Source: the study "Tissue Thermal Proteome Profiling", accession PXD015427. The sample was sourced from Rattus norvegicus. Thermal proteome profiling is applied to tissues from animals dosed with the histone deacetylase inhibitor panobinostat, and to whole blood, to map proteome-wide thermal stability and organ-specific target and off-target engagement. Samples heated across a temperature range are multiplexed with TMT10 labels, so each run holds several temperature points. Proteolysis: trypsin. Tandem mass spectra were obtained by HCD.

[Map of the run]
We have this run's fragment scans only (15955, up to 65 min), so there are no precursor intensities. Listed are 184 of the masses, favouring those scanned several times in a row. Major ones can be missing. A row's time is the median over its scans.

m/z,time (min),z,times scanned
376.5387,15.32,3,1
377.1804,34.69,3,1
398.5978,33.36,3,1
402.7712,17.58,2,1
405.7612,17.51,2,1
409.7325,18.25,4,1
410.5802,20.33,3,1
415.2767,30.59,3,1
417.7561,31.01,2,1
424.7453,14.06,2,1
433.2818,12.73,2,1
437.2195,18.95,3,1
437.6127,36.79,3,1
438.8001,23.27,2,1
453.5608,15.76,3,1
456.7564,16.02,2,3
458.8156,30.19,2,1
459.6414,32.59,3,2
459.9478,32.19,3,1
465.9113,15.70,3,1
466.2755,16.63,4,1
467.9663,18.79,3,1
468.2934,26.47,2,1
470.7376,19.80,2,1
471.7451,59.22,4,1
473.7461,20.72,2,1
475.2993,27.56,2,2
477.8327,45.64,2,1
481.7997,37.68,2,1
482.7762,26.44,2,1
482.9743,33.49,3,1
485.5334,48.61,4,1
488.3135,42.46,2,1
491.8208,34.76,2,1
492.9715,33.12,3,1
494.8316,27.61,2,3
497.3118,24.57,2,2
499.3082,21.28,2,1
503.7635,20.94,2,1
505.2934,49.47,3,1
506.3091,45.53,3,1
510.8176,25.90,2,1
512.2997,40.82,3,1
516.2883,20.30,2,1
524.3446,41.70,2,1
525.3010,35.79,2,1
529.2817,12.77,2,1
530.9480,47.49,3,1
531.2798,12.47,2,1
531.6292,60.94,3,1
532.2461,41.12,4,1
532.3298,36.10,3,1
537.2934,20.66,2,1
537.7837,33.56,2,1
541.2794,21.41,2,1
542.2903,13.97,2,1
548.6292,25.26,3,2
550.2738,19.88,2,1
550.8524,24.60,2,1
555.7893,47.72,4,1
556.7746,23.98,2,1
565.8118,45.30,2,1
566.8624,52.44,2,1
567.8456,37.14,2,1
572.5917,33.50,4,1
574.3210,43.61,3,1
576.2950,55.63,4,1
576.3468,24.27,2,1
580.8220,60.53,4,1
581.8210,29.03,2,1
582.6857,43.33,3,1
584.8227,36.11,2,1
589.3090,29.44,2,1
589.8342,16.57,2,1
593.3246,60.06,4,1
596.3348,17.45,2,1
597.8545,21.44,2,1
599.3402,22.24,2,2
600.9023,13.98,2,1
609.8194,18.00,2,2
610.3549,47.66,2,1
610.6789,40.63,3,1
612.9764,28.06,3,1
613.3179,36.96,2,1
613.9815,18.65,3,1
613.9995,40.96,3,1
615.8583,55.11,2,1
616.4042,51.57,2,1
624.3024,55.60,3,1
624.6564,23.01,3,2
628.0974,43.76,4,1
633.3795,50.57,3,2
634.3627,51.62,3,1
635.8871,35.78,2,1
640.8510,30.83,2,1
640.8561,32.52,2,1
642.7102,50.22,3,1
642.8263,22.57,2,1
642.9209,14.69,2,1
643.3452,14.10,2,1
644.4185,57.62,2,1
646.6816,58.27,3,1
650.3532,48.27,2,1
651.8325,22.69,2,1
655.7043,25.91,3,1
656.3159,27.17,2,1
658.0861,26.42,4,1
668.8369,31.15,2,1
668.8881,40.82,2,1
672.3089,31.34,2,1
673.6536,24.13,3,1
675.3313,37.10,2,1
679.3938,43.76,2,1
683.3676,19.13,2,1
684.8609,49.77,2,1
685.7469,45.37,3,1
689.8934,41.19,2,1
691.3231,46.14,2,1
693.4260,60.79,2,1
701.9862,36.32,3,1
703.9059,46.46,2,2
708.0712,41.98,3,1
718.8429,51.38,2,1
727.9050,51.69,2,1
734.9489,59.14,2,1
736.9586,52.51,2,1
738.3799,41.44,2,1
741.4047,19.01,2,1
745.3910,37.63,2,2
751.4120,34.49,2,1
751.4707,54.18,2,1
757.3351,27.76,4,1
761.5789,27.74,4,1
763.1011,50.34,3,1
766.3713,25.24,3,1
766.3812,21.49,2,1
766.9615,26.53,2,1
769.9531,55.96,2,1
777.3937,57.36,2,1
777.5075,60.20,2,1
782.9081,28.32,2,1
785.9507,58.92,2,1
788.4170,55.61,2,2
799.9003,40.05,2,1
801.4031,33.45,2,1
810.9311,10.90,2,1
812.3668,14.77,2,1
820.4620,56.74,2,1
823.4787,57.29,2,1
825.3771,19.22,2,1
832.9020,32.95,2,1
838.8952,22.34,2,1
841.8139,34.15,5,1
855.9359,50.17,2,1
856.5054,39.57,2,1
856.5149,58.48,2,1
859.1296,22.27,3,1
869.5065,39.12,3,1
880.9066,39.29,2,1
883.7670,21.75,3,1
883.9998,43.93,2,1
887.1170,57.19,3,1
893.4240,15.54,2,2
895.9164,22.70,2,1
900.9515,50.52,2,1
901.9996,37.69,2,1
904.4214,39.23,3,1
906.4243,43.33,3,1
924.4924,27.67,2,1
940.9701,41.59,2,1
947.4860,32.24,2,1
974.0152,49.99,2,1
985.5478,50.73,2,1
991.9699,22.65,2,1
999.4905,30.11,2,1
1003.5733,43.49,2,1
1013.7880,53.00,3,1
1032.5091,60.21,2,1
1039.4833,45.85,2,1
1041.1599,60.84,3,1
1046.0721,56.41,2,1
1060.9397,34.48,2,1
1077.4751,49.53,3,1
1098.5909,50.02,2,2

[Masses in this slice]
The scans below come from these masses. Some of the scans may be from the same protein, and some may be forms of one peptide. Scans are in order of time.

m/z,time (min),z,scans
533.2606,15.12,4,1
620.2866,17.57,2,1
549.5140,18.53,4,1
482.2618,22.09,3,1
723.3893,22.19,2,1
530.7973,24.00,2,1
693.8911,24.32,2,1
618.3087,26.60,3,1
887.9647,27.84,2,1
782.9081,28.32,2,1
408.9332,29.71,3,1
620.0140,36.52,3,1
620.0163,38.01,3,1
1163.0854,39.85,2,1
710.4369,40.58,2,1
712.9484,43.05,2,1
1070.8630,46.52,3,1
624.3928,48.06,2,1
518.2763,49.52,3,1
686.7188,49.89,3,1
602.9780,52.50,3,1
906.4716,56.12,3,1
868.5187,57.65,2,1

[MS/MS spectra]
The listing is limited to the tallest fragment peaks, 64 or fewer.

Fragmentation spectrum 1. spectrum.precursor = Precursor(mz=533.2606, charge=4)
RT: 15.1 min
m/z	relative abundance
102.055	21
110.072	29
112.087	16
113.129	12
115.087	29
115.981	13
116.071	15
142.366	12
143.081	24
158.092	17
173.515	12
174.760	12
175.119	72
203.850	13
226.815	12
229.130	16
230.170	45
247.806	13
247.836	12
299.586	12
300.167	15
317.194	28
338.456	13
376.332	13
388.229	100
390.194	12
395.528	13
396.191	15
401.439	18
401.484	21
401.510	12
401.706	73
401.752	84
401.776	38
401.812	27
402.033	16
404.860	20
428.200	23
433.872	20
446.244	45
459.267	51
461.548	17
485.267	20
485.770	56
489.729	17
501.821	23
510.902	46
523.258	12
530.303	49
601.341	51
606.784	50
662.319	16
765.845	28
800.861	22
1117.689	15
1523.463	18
Suggested sequence: (tmt)-TDSEC(cam)RPHSTEAAAAAAR
Certainty: almost certain, 99%
Protein: Chloride channel CLIC-like protein 1 (Clcc1, Q9WU61)
Assigned peaks: {"Imm-E": 102.055, "Imm-H": 110.072, "Imm-R-NH3": 112.087, "internal-AA-CO": 115.087, "internal-AA": 143.081, "y1-NH3": 158.092, "y1": 175.119, "y2-NH3": 229.130, "whole tag": 230.170, "y3-NH3": 300.167, "y3": 317.194, "y4": 388.229, "b8^3": 404.860, "b9^3": 433.872, "b2": 446.244, "y5": 459.267, "b6^2": 489.729, "y6": 530.303, "y7": 601.341, "b8^2": 606.784, "b4": 662.319, "b12^2": 800.861}

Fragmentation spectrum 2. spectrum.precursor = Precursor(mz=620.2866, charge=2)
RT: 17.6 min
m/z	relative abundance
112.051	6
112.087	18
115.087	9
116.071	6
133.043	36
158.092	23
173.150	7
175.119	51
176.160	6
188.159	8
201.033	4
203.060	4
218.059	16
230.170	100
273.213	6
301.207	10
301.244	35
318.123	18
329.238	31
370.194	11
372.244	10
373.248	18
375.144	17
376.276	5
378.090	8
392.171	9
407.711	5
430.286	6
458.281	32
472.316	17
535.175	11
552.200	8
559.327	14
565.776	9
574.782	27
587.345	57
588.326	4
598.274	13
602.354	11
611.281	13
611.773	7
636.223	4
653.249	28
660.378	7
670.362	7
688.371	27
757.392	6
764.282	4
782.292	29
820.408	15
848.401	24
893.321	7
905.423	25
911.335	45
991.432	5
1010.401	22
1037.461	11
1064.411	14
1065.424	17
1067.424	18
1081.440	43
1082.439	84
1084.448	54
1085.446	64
Suggested sequence: (tmt)-VEETC(cam)GC(cam)R
Certainty: almost certain, 99%
Protein: von Willebrand factor (Vwf, F1M957)
Assigned peaks: {"Imm-R-NH3": 112.087, "Imm-C(cam)": 133.043, "y1-NH3": 158.092, "y1": 175.119, "whole tag": 230.170, "a1": 301.244, "y2-NH3": 318.123, "b1": 329.238, "y3-NH3": 375.144, "internal-C(cam)GC(cam)": 378.090, "y3": 392.171, "a2": 430.286, "b2": 458.281, "y4-NH3": 535.175, "y4": 552.200, "a3": 559.327, "p-H2O^2": 611.281, "p-NH3^2": 611.773, "y5-NH3": 636.223, "y5": 653.249, "a4": 660.378, "b4-H2O": 670.362, "b4": 688.371, "y6-H2O": 764.282, "y6": 782.292, "a5": 820.408, "b5": 848.401, "y7-H2O": 893.321, "b6": 905.423, "y7": 911.335}

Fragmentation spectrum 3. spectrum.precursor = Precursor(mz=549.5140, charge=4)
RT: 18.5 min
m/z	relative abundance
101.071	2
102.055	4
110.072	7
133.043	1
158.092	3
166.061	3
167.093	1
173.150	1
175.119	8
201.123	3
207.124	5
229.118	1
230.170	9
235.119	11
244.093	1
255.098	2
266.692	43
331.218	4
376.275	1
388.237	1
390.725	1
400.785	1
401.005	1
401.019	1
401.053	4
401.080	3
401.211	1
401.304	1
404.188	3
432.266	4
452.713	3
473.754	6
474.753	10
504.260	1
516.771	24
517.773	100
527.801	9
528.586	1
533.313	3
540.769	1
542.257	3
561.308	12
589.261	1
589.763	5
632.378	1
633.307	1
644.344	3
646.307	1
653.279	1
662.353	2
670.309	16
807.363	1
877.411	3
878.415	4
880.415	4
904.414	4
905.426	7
Suggested sequence: (tmt)-TTETQDLGSEPHPTHC(cam)R
Certainty: almost certain, 99%
Protein: Sphingomyelin phosphodiesterase 2 (Smpd2, Q9ET64)
Assigned peaks: {"Imm-Q": 101.071, "Imm-E": 102.055, "Imm-H": 110.072, "Imm-C(cam)": 133.043, "y1-NH3": 158.092, "y1": 175.119, "whole tag": 230.170, "b1": 331.218, "y6^2": 404.188, "b2": 432.266, "y7^2": 452.713, "a3": 533.313, "b3": 561.308, "y10^2": 589.261, "b4-H2O": 644.344, "y5-NH3": 653.279, "b4": 662.353, "y5": 670.309, "y6": 807.363, "y7": 904.414}

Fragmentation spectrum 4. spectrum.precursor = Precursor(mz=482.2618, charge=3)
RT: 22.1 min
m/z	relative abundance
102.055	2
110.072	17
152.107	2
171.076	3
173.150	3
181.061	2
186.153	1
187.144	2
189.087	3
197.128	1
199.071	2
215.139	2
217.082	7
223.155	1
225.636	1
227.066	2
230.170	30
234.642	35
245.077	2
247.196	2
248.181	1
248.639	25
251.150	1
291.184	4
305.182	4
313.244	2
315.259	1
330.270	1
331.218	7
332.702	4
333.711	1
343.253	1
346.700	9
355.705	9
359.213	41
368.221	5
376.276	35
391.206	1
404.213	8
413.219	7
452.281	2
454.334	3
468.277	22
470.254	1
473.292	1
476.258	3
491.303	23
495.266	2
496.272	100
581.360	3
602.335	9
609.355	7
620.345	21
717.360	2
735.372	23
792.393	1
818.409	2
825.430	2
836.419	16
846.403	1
Suggested sequence: (tmt)-EHLTDEDK(tmt)
Certainty: almost certain, 99%
Protein: Plastin 1 (Pls1, A0A0G2QC04)
Assigned peaks: {"Imm-E": 102.055, "Imm-H": 110.072, "internal-LT-CO": 187.144, "internal-TD-CO": 189.087, "internal-LT-H2O": 197.128, "internal-TD-H2O": 199.071, "internal-LT": 215.139, "internal-TD": 217.082, "internal-HL-CO": 223.155, "internal-DE-H2O": 227.066, "whole tag": 230.170, "internal-DE": 245.077, "b2^2": 248.639, "internal-HL": 251.150, "b3^2": 305.182, "a1": 331.218, "b4-H2O^2": 346.700, "b4^2": 355.705, "b1": 359.213, "y1": 376.276, "b5-H2O^2": 404.213, "b5^2": 413.219, "a2": 468.277, "y2-H2O": 473.292, "p-H2O^3": 476.258, "y2": 491.303, "b2": 496.272, "a3": 581.360, "y3-H2O": 602.335, "b3": 609.355, "y3": 620.345, "y4-H2O": 717.360, "y4": 735.372, "y5-H2O": 818.409, "b5": 825.430, "y5": 836.419}

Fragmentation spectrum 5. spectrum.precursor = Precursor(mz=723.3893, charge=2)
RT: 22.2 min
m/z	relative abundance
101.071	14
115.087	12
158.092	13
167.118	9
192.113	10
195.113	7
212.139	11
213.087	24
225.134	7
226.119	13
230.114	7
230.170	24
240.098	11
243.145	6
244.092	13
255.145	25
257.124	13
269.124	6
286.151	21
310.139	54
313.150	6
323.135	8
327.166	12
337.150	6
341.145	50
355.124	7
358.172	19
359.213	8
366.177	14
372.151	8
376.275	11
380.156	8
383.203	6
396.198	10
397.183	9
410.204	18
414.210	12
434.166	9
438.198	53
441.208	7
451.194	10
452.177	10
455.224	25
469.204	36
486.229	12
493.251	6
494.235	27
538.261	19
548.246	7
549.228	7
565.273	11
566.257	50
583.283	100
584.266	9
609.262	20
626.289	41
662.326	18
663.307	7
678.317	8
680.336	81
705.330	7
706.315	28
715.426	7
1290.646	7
Suggested sequence: no confident match

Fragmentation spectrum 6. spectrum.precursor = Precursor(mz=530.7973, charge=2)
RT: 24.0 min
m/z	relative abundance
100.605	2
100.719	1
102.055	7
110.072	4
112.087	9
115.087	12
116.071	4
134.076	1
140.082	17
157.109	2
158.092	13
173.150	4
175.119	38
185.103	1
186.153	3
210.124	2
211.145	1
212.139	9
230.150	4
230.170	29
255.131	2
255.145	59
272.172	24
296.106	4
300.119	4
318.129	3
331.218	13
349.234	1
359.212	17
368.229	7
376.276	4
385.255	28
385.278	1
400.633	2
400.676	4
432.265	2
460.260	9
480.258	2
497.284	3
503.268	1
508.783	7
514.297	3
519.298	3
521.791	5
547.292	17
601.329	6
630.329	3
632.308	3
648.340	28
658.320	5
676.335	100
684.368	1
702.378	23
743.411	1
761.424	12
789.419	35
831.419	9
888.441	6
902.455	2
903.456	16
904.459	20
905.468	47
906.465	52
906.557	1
Suggested sequence: (tmt)-ETSELPR
Certainty: almost certain, 99%
Protein: Chloride channel CLIC-like protein 1 (Clcc1, Q9WU61)
Assigned peaks: {"Imm-E": 102.055, "Imm-R-NH3": 112.087, "y1-H2O": 157.109, "y1-NH3": 158.092, "y1": 175.119, "internal-LP": 211.145, "whole tag": 230.170, "y2-NH3": 255.145, "y2": 272.172, "internal-TSE-H2O": 300.119, "internal-TSE": 318.129, "a1": 331.218, "b1": 359.212, "y3-NH3": 368.229, "y3": 385.255, "a2": 432.265, "b2": 460.260, "y4": 514.297, "a3": 519.298, "p-H2O^2": 521.791, "b3": 547.292, "y5": 601.329, "a4": 648.340, "b4-H2O": 658.320, "b4": 676.335, "y6-H2O": 684.368, "y6": 702.378, "a5": 761.424, "b5": 789.419}

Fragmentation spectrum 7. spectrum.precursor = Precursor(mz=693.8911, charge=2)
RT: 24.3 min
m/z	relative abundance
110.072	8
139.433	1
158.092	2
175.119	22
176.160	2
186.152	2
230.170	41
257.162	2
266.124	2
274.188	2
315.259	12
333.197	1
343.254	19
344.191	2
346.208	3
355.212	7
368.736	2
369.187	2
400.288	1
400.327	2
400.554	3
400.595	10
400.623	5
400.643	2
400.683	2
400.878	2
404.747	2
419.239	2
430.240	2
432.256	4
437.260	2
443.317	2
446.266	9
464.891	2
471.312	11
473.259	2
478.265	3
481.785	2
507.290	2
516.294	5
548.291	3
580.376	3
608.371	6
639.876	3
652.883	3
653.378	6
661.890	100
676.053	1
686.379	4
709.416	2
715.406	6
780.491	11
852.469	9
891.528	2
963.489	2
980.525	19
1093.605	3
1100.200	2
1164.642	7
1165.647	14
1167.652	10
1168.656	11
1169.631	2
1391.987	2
Suggested sequence: (tmt)-IQHTVM(ox)ASVR
Certainty: almost certain, 99%
Protein: von Willebrand factor (Vwf, F1M957)
Assigned peaks: {"Imm-H": 110.072, "y1-NH3": 158.092, "y1": 175.119, "whole tag": 230.170, "y2-NH3": 257.162, "y2": 274.188, "a1": 315.259, "b1": 343.254, "y3-NH3": 344.191, "b5^2": 404.747, "y4": 432.256, "a2": 443.317, "b2": 471.312, "b6^2": 478.265, "b8-H2O^2": 548.291, "a3": 580.376, "b3": 608.371, "p-CH4SO^2": 661.890, "b4": 709.416, "y7-CH4SO": 715.406, "y8-CH4SO": 852.469, "b6-CH4SO": 891.528, "y9-CH4SO": 980.525}

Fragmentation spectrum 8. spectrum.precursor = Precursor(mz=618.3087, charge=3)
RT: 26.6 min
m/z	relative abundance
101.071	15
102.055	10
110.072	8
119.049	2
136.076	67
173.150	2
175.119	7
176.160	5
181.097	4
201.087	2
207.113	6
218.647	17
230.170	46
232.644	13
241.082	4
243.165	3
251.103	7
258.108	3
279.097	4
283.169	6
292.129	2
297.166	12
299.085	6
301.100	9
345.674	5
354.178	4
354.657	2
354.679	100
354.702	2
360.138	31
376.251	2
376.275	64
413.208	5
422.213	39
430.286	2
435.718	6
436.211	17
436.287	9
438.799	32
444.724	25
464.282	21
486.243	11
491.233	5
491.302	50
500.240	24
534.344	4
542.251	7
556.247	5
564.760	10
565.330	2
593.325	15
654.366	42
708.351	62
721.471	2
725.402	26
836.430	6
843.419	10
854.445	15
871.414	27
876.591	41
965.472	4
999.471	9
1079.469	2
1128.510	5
Suggested sequence: (tmt)-PHEDYQEAYDK(tmt)
Certainty: almost certain, 99%
Protein: H/ACA ribonucleoprotein complex subunit 2 (Nhp2, A6HE60)
Assigned peaks: {"Imm-Q": 101.071, "Imm-E": 102.055, "Imm-H": 110.072, "Imm-Y": 136.076, "internal-EA": 201.087, "whole tag": 230.170, "b2^2": 232.644, "internal-DY-CO": 251.103, "internal-QE": 258.108, "internal-DY": 279.097, "internal-YQ": 292.129, "b3^2": 297.166, "b4-H2O^2": 345.674, "b4^2": 354.679, "y1": 376.275, "b5^2": 436.211, "a2": 436.287, "b2": 464.282, "b6-H2O^2": 491.233, "y2": 491.302, "b6^2": 500.240, "b7-NH3^2": 556.247, "b7^2": 564.760, "a3": 565.330, "b3": 593.325, "y3": 654.366, "b4": 708.351, "y4": 725.402, "y5-H2O": 836.430, "a5": 843.419, "y5": 854.445, "b5": 871.414, "y6-NH3": 965.472, "b6": 999.471, "b7": 1128.510}

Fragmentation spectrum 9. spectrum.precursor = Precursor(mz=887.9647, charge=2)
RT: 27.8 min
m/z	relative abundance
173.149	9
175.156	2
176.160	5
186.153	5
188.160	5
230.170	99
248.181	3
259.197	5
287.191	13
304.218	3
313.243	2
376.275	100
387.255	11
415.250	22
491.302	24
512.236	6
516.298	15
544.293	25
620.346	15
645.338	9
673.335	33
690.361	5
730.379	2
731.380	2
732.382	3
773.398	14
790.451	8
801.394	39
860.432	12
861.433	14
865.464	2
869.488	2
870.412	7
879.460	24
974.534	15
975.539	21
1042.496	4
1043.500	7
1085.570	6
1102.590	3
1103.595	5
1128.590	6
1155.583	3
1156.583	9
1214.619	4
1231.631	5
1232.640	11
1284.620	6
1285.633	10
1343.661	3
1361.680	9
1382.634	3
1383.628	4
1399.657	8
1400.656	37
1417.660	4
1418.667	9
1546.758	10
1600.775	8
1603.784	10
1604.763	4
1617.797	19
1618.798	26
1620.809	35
Suggested sequence: (tmt)-GQEEQSPGLEDK(tmt)
Certainty: almost certain, 99%
Protein: Reticulon-1 (Rtn1, Q64548)
Assigned peaks: {"whole tag": 230.170, "a1": 259.197, "b1": 287.191, "y1": 376.275, "a2": 387.255, "b2": 415.250, "y2": 491.302, "internal-PGLED": 512.236, "a3": 516.298, "b3": 544.293, "y3": 620.346, "a4": 645.338, "b4": 673.335, "a5": 773.398, "y5": 790.451, "b5": 801.394, "y6-H2O": 869.488, "b6-H2O": 870.412, "y7": 974.534, "b8": 1042.496, "y8-NH3": 1085.570, "y8": 1102.590, "b9": 1155.583, "y9-NH3": 1214.619, "y9": 1231.631, "b10": 1284.620, "y10-NH3": 1343.661, "b11-NH3": 1382.634, "b11-NH3 isotope": 1383.628, "b11": 1399.657}

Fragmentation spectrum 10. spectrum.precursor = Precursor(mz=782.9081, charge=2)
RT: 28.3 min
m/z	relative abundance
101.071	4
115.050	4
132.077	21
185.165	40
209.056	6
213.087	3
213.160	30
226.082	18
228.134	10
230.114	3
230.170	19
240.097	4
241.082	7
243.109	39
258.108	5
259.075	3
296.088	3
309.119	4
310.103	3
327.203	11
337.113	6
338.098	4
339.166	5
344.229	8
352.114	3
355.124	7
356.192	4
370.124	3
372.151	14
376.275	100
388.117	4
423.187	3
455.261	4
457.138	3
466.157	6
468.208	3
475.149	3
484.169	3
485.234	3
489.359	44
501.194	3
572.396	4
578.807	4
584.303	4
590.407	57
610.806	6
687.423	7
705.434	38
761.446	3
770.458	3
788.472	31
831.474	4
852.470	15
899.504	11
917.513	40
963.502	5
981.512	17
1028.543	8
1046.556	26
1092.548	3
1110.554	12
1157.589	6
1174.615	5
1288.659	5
Suggested sequence: VLNQEEM(ox)DTIK(tmt)
Certainty: almost certain, 99%
Protein: Caspase-1 (Casp1, P43527)
Assigned peaks: {"Imm-Q": 101.071, "a2": 185.165, "b2": 213.160, "internal-LN": 228.134, "internal-QE-CO": 230.114, "whole tag": 230.170, "internal-QE-H2O": 240.097, "internal-NQ": 243.109, "internal-QE": 258.108, "b3": 327.203, "internal-LNQ": 356.192, "internal-NQE": 372.151, "y1": 376.275, "b4": 455.261, "internal-LNQE": 485.234, "y2": 489.359, "internal-NQEE": 501.194, "y3-H2O": 572.396, "b5": 584.303, "y3": 590.407, "y8-H2O^2": 610.806, "y4-H2O": 687.423, "y4": 705.434, "y5-CH4SO": 788.472, "y5": 852.470, "y6-CH4SO": 917.513, "y6-H2O": 963.502, "y6": 981.512, "y7-CH4SO": 1046.556, "y7-H2O": 1092.548, "y7": 1110.554, "y8-CH4SO": 1174.615, "y9-CH4SO": 1288.659}

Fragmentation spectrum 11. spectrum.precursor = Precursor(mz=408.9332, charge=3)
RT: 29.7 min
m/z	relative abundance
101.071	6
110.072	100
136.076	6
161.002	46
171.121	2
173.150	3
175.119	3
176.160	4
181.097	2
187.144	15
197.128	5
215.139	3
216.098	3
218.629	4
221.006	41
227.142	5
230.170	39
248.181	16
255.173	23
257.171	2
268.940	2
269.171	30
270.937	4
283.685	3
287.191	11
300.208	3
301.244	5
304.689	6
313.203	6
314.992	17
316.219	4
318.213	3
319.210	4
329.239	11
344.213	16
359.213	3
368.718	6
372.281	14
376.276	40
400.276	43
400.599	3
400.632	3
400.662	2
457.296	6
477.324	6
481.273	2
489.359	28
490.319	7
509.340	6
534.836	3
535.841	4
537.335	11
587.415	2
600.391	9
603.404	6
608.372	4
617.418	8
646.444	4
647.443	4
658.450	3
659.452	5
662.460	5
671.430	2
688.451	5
Suggested sequence: (tmt)-GLHAQLK(tmt)
Certainty: almost certain, 99%
Protein: TNFAIP3-interacting protein 2 (Tnip2, A6IK30)
Assigned peaks: {"Imm-Q": 101.071, "Imm-H": 110.072, "whole tag": 230.170, "b3^2": 269.171, "b1": 287.191, "b4^2": 304.689, "b5^2": 368.718, "a2": 372.281, "y1": 376.276, "b2": 400.276, "y2": 489.359, "a3": 509.340, "b3": 537.335, "y3-NH3": 600.391, "b4": 608.372, "y3": 617.418, "y4-NH3": 671.430, "y4": 688.451}

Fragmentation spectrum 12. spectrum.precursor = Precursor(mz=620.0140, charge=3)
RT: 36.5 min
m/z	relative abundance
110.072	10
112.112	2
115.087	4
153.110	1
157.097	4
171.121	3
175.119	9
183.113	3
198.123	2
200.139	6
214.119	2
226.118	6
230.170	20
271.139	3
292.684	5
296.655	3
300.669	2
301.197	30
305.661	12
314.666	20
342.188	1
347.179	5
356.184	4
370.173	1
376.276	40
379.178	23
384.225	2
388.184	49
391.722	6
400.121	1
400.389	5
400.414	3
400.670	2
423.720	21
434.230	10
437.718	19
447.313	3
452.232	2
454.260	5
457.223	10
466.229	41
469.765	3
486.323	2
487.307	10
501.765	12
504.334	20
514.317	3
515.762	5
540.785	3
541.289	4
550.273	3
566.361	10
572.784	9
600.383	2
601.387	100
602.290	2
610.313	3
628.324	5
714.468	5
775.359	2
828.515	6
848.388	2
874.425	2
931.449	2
Suggested sequence: (tmt)-AH(ox)SSM(ox)VGVNLPQK(tmt)
Certainty: more likely than not, 75%
Alternatives: anything else [less likely, 25%]
Protein: Phosphoglycerate kinase 1 (Pgk1, P16617), if the peptide is right
Assigned peaks: {"Imm-H": 110.072, "internal-VG": 157.097, "internal-PQ-CO": 198.123, "internal-VN": 214.119, "internal-PQ": 226.118, "whole tag": 230.170, "internal-GVN": 271.139, "y3-NH3^2": 292.684, "y3^2": 301.197, "b4-H2O^2": 305.661, "b4^2": 314.666, "y1": 376.276, "b5-H2O^2": 379.178, "internal-GVNL": 384.225, "b5^2": 388.184, "b6^2": 437.718, "b2": 454.260, "b7-H2O^2": 457.223, "b7^2": 466.229, "y2-H2O": 486.323, "y2-NH3": 487.307, "y2": 504.334, "b8^2": 515.762, "b3": 541.289, "b9^2": 572.784, "y3": 601.387, "b4-H2O": 610.313, "b4": 628.324, "y4": 714.468, "b5": 775.359, "y5": 828.515, "b6": 874.425, "b7": 931.449}

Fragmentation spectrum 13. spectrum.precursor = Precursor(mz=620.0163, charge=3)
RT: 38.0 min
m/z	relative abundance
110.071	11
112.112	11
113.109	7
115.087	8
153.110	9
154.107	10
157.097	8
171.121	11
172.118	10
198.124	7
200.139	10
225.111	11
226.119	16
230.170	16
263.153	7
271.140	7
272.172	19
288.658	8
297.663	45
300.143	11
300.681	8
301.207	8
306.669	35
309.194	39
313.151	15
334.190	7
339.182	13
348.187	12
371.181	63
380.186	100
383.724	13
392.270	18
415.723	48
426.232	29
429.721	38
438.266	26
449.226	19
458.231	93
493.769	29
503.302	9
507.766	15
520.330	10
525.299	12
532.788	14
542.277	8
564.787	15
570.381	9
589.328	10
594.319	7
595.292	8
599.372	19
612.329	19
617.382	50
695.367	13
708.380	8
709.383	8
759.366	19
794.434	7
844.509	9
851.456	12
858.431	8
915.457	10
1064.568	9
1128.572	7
Suggested sequence: unassigned

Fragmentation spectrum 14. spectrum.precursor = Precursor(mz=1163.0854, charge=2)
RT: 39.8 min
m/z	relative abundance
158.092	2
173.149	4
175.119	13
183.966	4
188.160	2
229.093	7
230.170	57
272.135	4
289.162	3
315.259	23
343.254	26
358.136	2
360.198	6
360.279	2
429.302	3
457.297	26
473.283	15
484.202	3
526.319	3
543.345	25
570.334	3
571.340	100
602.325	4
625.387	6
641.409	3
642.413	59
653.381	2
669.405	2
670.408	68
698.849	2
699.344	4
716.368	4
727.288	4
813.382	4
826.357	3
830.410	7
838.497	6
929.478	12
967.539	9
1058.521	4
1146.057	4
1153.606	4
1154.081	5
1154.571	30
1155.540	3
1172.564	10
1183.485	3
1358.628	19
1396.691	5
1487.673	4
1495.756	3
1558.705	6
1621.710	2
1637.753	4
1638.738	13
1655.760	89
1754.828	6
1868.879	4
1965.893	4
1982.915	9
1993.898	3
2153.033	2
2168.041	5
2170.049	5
Suggested sequence: (tmt)-INNVPAEGENEVNNELANR
Certainty: almost certain, 99%
Protein: Fam49b protein (Cyrib, B2GUZ9)
Assigned peaks: {"y1-NH3": 158.092, "y1": 175.119, "internal-NN": 229.093, "whole tag": 230.170, "y2-NH3": 272.135, "y2": 289.162, "a1": 315.259, "b1": 343.254, "internal-NNE": 358.136, "y3": 360.198, "a2": 429.302, "b2": 457.297, "y4": 473.283, "internal-PAEGE": 484.202, "a3": 543.345, "b3": 571.340, "y5": 602.325, "a4": 642.413, "b4-NH3": 653.381, "b4": 670.408, "y6-NH3": 699.344, "y6": 716.368, "y7-NH3": 813.382, "y7": 830.410, "b6": 838.497, "y8": 929.478, "b7": 967.539, "y9": 1058.521, "b9": 1153.606, "p-H2O^2": 1154.081, "p-NH3^2": 1154.571, "y10-NH3": 1155.540, "y10": 1172.564, "y12": 1358.628, "b11": 1396.691, "y13": 1487.673, "b12": 1495.756, "y14": 1558.705, "y15-H2O": 1637.753, "y15-NH3": 1638.738, "y15": 1655.760, "y16": 1754.828, "y17": 1868.879, "y18-NH3": 1965.893, "y18": 1982.915}

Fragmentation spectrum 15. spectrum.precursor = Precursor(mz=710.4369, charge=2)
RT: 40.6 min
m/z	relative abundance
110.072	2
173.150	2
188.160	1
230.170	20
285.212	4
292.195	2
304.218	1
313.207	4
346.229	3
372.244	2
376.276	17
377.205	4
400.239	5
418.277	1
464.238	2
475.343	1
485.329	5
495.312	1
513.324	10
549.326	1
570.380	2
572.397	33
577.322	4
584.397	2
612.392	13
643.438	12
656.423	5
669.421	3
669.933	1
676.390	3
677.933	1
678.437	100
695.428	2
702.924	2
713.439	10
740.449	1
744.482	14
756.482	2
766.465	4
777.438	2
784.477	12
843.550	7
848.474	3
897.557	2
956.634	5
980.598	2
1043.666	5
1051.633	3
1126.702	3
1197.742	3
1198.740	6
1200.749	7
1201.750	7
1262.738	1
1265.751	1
Suggested sequence: (tmt)-M(ox)SLVTAPVK(tmt)
Certainty: almost certain, 99%
Protein: Reticulon-1 (Rtn1, Q64548)
Assigned peaks: {"whole tag": 230.170, "y1": 376.276, "b1": 377.205, "b2-CH4SO": 400.239, "b2": 464.238, "y2": 475.343, "b3-CH4SO": 513.324, "a3": 549.326, "y3": 572.397, "b3": 577.322, "b4-CH4SO": 612.392, "y4": 643.438, "b4": 676.390, "p-CH4SO^2": 678.437, "b5-CH4SO": 713.439, "y5": 744.482, "b5": 777.438, "b6-CH4SO": 784.477, "y6": 843.550, "b6": 848.474, "y7": 956.634, "b8-CH4SO": 980.598, "y8": 1043.666}

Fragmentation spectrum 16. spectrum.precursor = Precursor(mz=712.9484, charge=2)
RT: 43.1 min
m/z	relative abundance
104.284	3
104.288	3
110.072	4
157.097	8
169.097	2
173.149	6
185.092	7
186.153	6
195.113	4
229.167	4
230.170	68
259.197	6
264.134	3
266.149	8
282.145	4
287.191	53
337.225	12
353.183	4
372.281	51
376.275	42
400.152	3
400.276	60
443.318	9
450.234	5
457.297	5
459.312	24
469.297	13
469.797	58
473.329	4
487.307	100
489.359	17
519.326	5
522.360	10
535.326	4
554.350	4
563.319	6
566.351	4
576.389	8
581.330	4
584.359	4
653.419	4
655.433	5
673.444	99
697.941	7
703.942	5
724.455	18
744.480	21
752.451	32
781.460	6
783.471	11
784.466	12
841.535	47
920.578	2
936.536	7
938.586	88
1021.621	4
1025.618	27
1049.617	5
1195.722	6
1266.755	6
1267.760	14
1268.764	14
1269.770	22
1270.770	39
Suggested sequence: (tmt)-GISPPAPSLK(tmt)
Certainty: almost certain, 99%
Protein: Sortilin-related receptor (Sorl1, P0DSP1)
Assigned peaks: {"internal-SP-CO": 157.097, "internal-PA": 169.097, "internal-SP": 185.092, "internal-PP": 195.113, "whole tag": 230.170, "a1": 259.197, "internal-SPP-H2O": 264.134, "internal-PPA": 266.149, "internal-SPP": 282.145, "b1": 287.191, "internal-SPPA": 353.183, "a2": 372.281, "y1": 376.275, "b2": 400.276, "internal-PPAPS": 450.234, "a3": 459.312, "b3-H2O": 469.297, "y7^2": 469.797, "b3": 487.307, "y2": 489.359, "internal-PPAPSL": 563.319, "b4-H2O": 566.351, "y3": 576.389, "b4": 584.359, "y4-H2O": 655.433, "y4": 673.444, "p-H2O^2": 703.942, "a6": 724.455, "y5": 744.480, "b6": 752.451, "y6": 841.535, "y7-H2O": 920.578, "b8": 936.536, "y7": 938.586, "a9": 1021.621, "y8": 1025.618, "b9": 1049.617}

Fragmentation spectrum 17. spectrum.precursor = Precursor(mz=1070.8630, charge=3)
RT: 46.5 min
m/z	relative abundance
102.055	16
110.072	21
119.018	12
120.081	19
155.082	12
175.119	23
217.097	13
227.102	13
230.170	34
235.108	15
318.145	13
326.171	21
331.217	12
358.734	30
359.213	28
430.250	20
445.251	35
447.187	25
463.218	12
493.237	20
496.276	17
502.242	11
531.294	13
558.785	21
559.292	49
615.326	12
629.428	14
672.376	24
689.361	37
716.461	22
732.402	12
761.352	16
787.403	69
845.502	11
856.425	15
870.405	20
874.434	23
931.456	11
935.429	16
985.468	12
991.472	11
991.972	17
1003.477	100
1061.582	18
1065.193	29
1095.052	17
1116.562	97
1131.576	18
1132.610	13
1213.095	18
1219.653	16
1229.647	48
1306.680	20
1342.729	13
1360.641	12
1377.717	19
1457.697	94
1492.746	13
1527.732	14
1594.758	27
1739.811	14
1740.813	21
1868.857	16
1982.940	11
Suggested sequence: (tmt)-EAELDSELIIESC(cam)DASSASEESPK(tmt)R
Certainty: almost certain, 99%
Protein: Reticulon-1 (Rtn1, Q64548)
Assigned peaks: {"Imm-E": 102.055, "y1": 175.119, "whole tag": 230.170, "a1": 331.217, "y4^2": 358.734, "b1": 359.213, "b2": 430.250, "y7^2": 531.294, "b3": 559.292, "y3": 629.428, "b4": 672.376, "y11^2": 689.361, "y4": 716.461, "b5": 787.403, "y5": 845.502, "b6-H2O": 856.425, "y14^2": 870.405, "b6": 874.434, "b7-H2O": 985.468, "y16^2": 991.472, "y16^2 isotope": 991.972, "b7": 1003.477, "y7": 1061.582, "p-NH3^3": 1065.193, "b8": 1116.562, "y8": 1132.610, "y9": 1219.653, "b9": 1229.647, "y10": 1306.680, "b10": 1342.729, "y11": 1377.717, "y12": 1492.746, "y14": 1739.811, "y14 isotope": 1740.813, "y15": 1868.857}

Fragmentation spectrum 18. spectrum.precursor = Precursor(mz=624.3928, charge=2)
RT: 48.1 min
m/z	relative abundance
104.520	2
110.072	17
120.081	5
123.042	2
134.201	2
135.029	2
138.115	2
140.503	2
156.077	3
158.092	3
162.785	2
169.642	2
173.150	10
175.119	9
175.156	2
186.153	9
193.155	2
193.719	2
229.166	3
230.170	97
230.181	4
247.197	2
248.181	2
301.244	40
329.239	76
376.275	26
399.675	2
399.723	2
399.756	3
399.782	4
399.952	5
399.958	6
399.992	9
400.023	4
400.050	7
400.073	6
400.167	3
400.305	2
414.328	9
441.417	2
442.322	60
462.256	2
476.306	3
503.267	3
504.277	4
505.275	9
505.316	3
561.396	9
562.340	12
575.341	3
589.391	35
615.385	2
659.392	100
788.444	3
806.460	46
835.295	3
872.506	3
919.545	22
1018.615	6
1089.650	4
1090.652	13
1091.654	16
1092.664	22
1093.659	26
Suggested sequence: (tmt)-VIFPGEK(tmt)
Certainty: almost certain, 99%
Protein: Cytoplasmic tRNA 2-thiolation protein 2 (Ctu2, Q3B7U4)
Assigned peaks: {"Imm-F": 120.081, "whole tag": 230.170, "a1": 301.244, "b1": 329.239, "y1": 376.275, "a2": 414.328, "b2": 442.322, "y2": 505.316, "a3": 561.396, "y3": 562.340, "b3": 589.391, "p-H2O^2": 615.385, "y4": 659.392, "y5-H2O": 788.444, "y5": 806.460, "b6": 872.506, "y6": 919.545}

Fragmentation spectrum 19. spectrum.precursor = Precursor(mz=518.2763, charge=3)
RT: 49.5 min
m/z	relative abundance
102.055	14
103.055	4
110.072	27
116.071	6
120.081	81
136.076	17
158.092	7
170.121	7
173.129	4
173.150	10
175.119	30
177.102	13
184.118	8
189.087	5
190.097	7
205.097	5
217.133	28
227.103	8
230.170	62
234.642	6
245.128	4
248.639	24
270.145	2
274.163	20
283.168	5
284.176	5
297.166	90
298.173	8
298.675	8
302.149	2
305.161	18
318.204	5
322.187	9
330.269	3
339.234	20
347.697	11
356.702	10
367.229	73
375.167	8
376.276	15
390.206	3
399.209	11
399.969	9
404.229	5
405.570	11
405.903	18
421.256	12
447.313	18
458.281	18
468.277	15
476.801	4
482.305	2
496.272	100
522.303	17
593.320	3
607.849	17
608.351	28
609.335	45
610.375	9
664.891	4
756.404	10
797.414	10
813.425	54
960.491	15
Suggested sequence: (tmt)-HEPFGFSTVFR
Certainty: almost certain, 99%
Protein: Sortilin-related receptor (Sorl1, P0DSP1)
Assigned peaks: {"Imm-E": 102.055, "Imm-H": 110.072, "Imm-F": 120.081, "y1-NH3": 158.092, "y1": 175.119, "internal-FG-CO": 177.102, "b1^2": 184.118, "internal-ST": 189.087, "internal-FG": 205.097, "internal-PF-CO": 217.133, "internal-EP": 227.103, "whole tag": 230.170, "internal-PF": 245.128, "b2^2": 248.639, "b3^2": 297.166, "internal-PFG": 302.149, "y2-NH3": 305.161, "y2": 322.187, "a1": 339.234, "b1": 367.229, "b5-H2O^2": 390.206, "b5^2": 399.209, "y3-NH3": 404.229, "y3": 421.256, "a2": 468.277, "b2": 496.272, "y4": 522.303, "b3": 593.320, "y5": 609.335, "y6": 756.404, "b5": 797.414, "y7": 813.425, "y8": 960.491}

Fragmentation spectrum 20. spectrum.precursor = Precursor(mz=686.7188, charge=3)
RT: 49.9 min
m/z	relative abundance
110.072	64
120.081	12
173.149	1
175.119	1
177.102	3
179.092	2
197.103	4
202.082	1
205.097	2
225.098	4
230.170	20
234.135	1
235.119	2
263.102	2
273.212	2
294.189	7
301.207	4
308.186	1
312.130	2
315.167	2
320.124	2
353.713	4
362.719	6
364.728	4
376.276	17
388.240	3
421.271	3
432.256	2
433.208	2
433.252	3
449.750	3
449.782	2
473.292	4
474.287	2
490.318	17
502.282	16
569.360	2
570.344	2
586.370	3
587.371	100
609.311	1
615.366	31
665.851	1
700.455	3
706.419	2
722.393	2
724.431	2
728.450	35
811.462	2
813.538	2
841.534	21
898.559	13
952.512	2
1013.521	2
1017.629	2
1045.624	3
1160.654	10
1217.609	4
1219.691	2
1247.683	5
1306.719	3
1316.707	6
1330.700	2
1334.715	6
Suggested sequence: (tmt)-ASNLLLGFDSSHPNK(tmt)
Certainty: almost certain, 99%
Protein: Sortilin-related receptor (Sorl1, P0DSP1)
Assigned peaks: {"Imm-H": 110.072, "Imm-F": 120.081, "internal-GF-CO": 177.102, "internal-SH-CO": 197.103, "internal-SN": 202.082, "internal-GF": 205.097, "internal-SH": 225.098, "whole tag": 230.170, "internal-HP": 235.119, "internal-FD": 263.102, "a1": 273.212, "y3^2": 294.189, "b1": 301.207, "internal-SSH": 312.130, "internal-SNL": 315.167, "internal-GFD": 320.124, "y4^2": 362.719, "y1": 376.276, "b2": 388.240, "internal-LGFD": 433.208, "y6^2": 449.750, "y2-NH3": 473.292, "a3": 474.287, "y2": 490.318, "b3": 502.282, "y3-H2O": 569.360, "y3-NH3": 570.344, "y3": 587.371, "y9^2": 609.311, "b4": 615.366, "y10^2": 665.851, "a5": 700.455, "y4-H2O": 706.419, "y11^2": 722.393, "y4": 724.431, "b5": 728.450, "y5": 811.462, "a6": 813.538, "b6": 841.534, "b7": 898.559, "y7": 1013.521, "a8": 1017.629, "b8": 1045.624, "b9": 1160.654, "y9": 1217.609, "a10": 1219.691, "b10": 1247.683, "a11": 1306.719, "b11-H2O": 1316.707, "y10": 1330.700, "b11": 1334.715}

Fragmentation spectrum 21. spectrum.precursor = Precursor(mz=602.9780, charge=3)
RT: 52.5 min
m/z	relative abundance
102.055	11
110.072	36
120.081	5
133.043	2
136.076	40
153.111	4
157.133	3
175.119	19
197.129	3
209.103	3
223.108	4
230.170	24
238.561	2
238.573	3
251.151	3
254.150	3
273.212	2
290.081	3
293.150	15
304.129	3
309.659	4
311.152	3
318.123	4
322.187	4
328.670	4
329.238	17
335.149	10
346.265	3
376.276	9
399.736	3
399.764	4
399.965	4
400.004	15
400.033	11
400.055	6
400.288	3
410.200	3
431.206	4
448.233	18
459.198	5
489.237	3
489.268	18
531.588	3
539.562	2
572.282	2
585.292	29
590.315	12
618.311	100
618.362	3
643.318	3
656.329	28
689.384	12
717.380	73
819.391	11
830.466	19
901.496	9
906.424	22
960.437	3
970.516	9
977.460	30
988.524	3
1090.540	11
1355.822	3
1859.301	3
Suggested sequence: (tmt)-VC(cam)EVIASYAHLC(cam)R
Certainty: almost certain, 99%
Protein: von Willebrand factor (Vwf, F1M957)
Assigned peaks: {"Imm-E": 102.055, "Imm-H": 110.072, "Imm-C(cam)": 133.043, "Imm-Y": 136.076, "y1": 175.119, "internal-AH": 209.103, "whole tag": 230.170, "internal-HL": 251.151, "internal-C(cam)E": 290.081, "y4^2": 293.150, "y2-NH3": 318.123, "internal-AHL": 322.187, "y5^2": 328.670, "b1": 329.238, "y2": 335.149, "y6^2": 410.200, "y3-NH3": 431.206, "y3": 448.233, "internal-SYAH": 459.198, "y8^2": 489.237, "b2": 489.268, "y4": 585.292, "a3": 590.315, "b3": 618.311, "y5": 656.329, "a4": 689.384, "b4": 717.380, "y6": 819.391, "b5": 830.466, "b6": 901.496, "y7": 906.424, "y8-NH3": 960.437, "b7-H2O": 970.516, "y8": 977.460, "b7": 988.524, "y9": 1090.540}

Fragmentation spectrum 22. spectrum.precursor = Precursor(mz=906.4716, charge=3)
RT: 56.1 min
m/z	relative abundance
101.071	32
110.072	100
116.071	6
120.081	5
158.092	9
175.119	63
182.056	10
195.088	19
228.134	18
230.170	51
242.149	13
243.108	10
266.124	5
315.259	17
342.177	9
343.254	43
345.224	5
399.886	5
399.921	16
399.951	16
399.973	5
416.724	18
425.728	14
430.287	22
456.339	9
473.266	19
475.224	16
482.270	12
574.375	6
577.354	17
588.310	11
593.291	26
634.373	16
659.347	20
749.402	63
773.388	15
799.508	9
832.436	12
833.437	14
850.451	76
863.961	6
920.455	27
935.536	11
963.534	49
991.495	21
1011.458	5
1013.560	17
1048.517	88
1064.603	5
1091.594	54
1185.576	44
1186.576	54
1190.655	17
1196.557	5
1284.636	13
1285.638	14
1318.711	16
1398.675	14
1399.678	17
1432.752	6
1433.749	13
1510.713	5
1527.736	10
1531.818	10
Suggested sequence: (tmt)-LSFGDTLQVQN(deam)VHGAFNALGGADR
Certainty: more likely than not, 65%
Alternatives: (tmt)-LSFGDTLQVQNVHGAFNALGGADR as its M+1 isotope [less likely, 30%]
Either deamidation, or the instrument picked a heavier isotope.
Protein: Endoplasmic reticulum-Golgi intermediate compartment protein (Ergic1, A0ABK0LBR7)
Assigned peaks for the leading candidate: {"Imm-Q": 101.071, "Imm-H": 110.072, "Imm-F": 120.081, "y1-NH3": 158.092, "y1": 175.119, "internal-HG": 195.088, "internal-QV": 228.134, "whole tag": 230.170, "internal-LQ": 242.149, "internal-HGA": 266.124, "a1": 315.259, "b1": 343.254, "b2": 430.287, "y5": 475.224, "b3": 577.354, "y6": 588.310, "y12^2": 593.291, "b4": 634.373, "y7": 659.347, "b5": 749.402, "y8": 773.388, "b6-H2O": 832.436, "b6": 850.451, "y9": 920.455, "a7": 935.536, "b7": 963.534, "y10": 991.495, "y11": 1048.517, "b8": 1091.594, "y12": 1185.576, "y12 isotope": 1186.576, "b9": 1190.655, "y13": 1284.636, "y13 isotope": 1285.638, "b10": 1318.711, "y14": 1399.678, "b11": 1433.749, "y15-NH3": 1510.713, "y15": 1527.736}

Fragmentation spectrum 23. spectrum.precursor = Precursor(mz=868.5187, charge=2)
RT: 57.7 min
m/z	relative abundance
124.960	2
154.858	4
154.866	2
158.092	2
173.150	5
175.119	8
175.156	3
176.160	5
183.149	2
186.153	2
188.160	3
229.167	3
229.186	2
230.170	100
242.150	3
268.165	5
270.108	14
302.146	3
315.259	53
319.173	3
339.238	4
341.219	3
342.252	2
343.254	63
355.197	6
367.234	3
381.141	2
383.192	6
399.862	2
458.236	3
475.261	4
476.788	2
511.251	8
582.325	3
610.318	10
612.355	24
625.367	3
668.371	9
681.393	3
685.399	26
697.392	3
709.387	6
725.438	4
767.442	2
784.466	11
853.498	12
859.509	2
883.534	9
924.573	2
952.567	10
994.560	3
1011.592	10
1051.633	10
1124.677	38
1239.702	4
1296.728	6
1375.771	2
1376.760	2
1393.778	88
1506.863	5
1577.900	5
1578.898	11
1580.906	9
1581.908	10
Suggested sequence: (tmt)-LPGDIQVVPIGVGSR
Certainty: almost certain, 99%
Protein: von Willebrand factor (Vwf, F1M957)
Assigned peaks: {"y1-NH3": 158.092, "y1": 175.119, "whole tag": 230.170, "internal-IQ": 242.150, "internal-PIG": 268.165, "internal-PGD": 270.108, "y3-NH3": 302.146, "a1": 315.259, "y3": 319.173, "internal-IQV": 341.219, "b1": 343.254, "internal-VPIG": 367.234, "internal-PGDI": 383.192, "y5-NH3": 458.236, "y5": 475.261, "internal-PGDIQ": 511.251, "internal-PGDIQV": 610.318, "b4": 612.355, "y7-NH3": 668.371, "y7": 685.399, "y14^2": 697.392, "b5": 725.438, "y8-NH3": 767.442, "y8": 784.466, "b6": 853.498, "p-H2O^2": 859.509, "y9": 883.534, "a7": 924.573, "b7": 952.567, "y10-NH3": 994.560, "y10": 1011.592, "b8": 1051.633, "y11": 1124.677, "y12": 1239.702, "y13": 1296.728, "y14-H2O": 1375.771, "y14-NH3": 1376.760, "y14": 1393.778}

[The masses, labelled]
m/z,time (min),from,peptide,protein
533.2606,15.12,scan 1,(tmt)-TDSEC(cam)RPHSTEAAAAAAR,Clcc1
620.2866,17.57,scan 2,(tmt)-VEETC(cam)GC(cam)R,Vwf
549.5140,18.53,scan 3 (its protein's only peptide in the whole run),(tmt)-TTETQDLGSEPHPTHC(cam)R,Smpd2 (rests on one peptide)
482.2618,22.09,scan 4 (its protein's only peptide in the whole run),(tmt)-EHLTDEDK(tmt),Pls1 (rests on one peptide)
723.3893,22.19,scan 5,no label,-
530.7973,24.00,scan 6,(tmt)-ETSELPR,Clcc1
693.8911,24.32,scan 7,(tmt)-IQHTVM(ox)ASVR,Vwf
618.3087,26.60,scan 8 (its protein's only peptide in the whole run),(tmt)-PHEDYQEAYDK(tmt),Nhp2 (rests on one peptide)
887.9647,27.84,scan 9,(tmt)-GQEEQSPGLEDK(tmt),Rtn1
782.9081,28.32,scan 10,VLNQEEM(ox)DTIK(tmt),Casp1
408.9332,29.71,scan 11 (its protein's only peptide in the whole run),(tmt)-GLHAQLK(tmt),Tnip2 (rests on one peptide)
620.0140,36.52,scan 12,(tmt)-AH(ox)SSM(ox)VGVNLPQK(tmt) (uncertain),"Pgk1, if the peptide is right"
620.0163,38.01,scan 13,no label,-
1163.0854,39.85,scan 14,(tmt)-INNVPAEGENEVNNELANR,Cyrib
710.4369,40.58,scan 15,(tmt)-M(ox)SLVTAPVK(tmt),Rtn1
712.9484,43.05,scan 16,(tmt)-GISPPAPSLK(tmt),Sorl1
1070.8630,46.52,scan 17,(tmt)-EAELDSELIIESC(cam)DASSASEESPK(tmt)R,Rtn1
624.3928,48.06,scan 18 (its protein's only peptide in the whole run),(tmt)-VIFPGEK(tmt),Ctu2 (rests on one peptide)
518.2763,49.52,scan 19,(tmt)-HEPFGFSTVFR,Sorl1
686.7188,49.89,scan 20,(tmt)-ASNLLLGFDSSHPNK(tmt),Sorl1
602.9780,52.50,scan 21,(tmt)-VC(cam)EVIASYAHLC(cam)R,Vwf
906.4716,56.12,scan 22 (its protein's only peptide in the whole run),(tmt)-LSFGDTLQVQN(deam)VHGAFNALGGADR (uncertain),Ergic1 (rests on one peptide)
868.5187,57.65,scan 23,(tmt)-LPGDIQVVPIGVGSR,Vwf

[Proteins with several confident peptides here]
- Scans 1 and 6: 2 peptides of Chloride channel CLIC-like protein 1 (Clcc1, Q9WU61). These scans cover residues 473-479 and 514-531 of its 541 residues.
- Scans 2, 7, 21 and 23: 4 peptides of von Willebrand factor (Vwf, F1M957). These scans cover residues 482-491, 1619-1633, 1936-1943 and 2173-2185 of its 2812 residues.
- Scans 9, 15 and 17: 3 peptides of Reticulon-1 (Rtn1, Q64548). These scans cover residues 205-216, 272-280 and 457-481 of its 777 residues.
- Scans 16, 19 and 20: 3 peptides of Sortilin-related receptor (Sorl1, P0DSP1). These scans cover residues 215-229, 269-279 and 1841-1850 of its 2215 residues.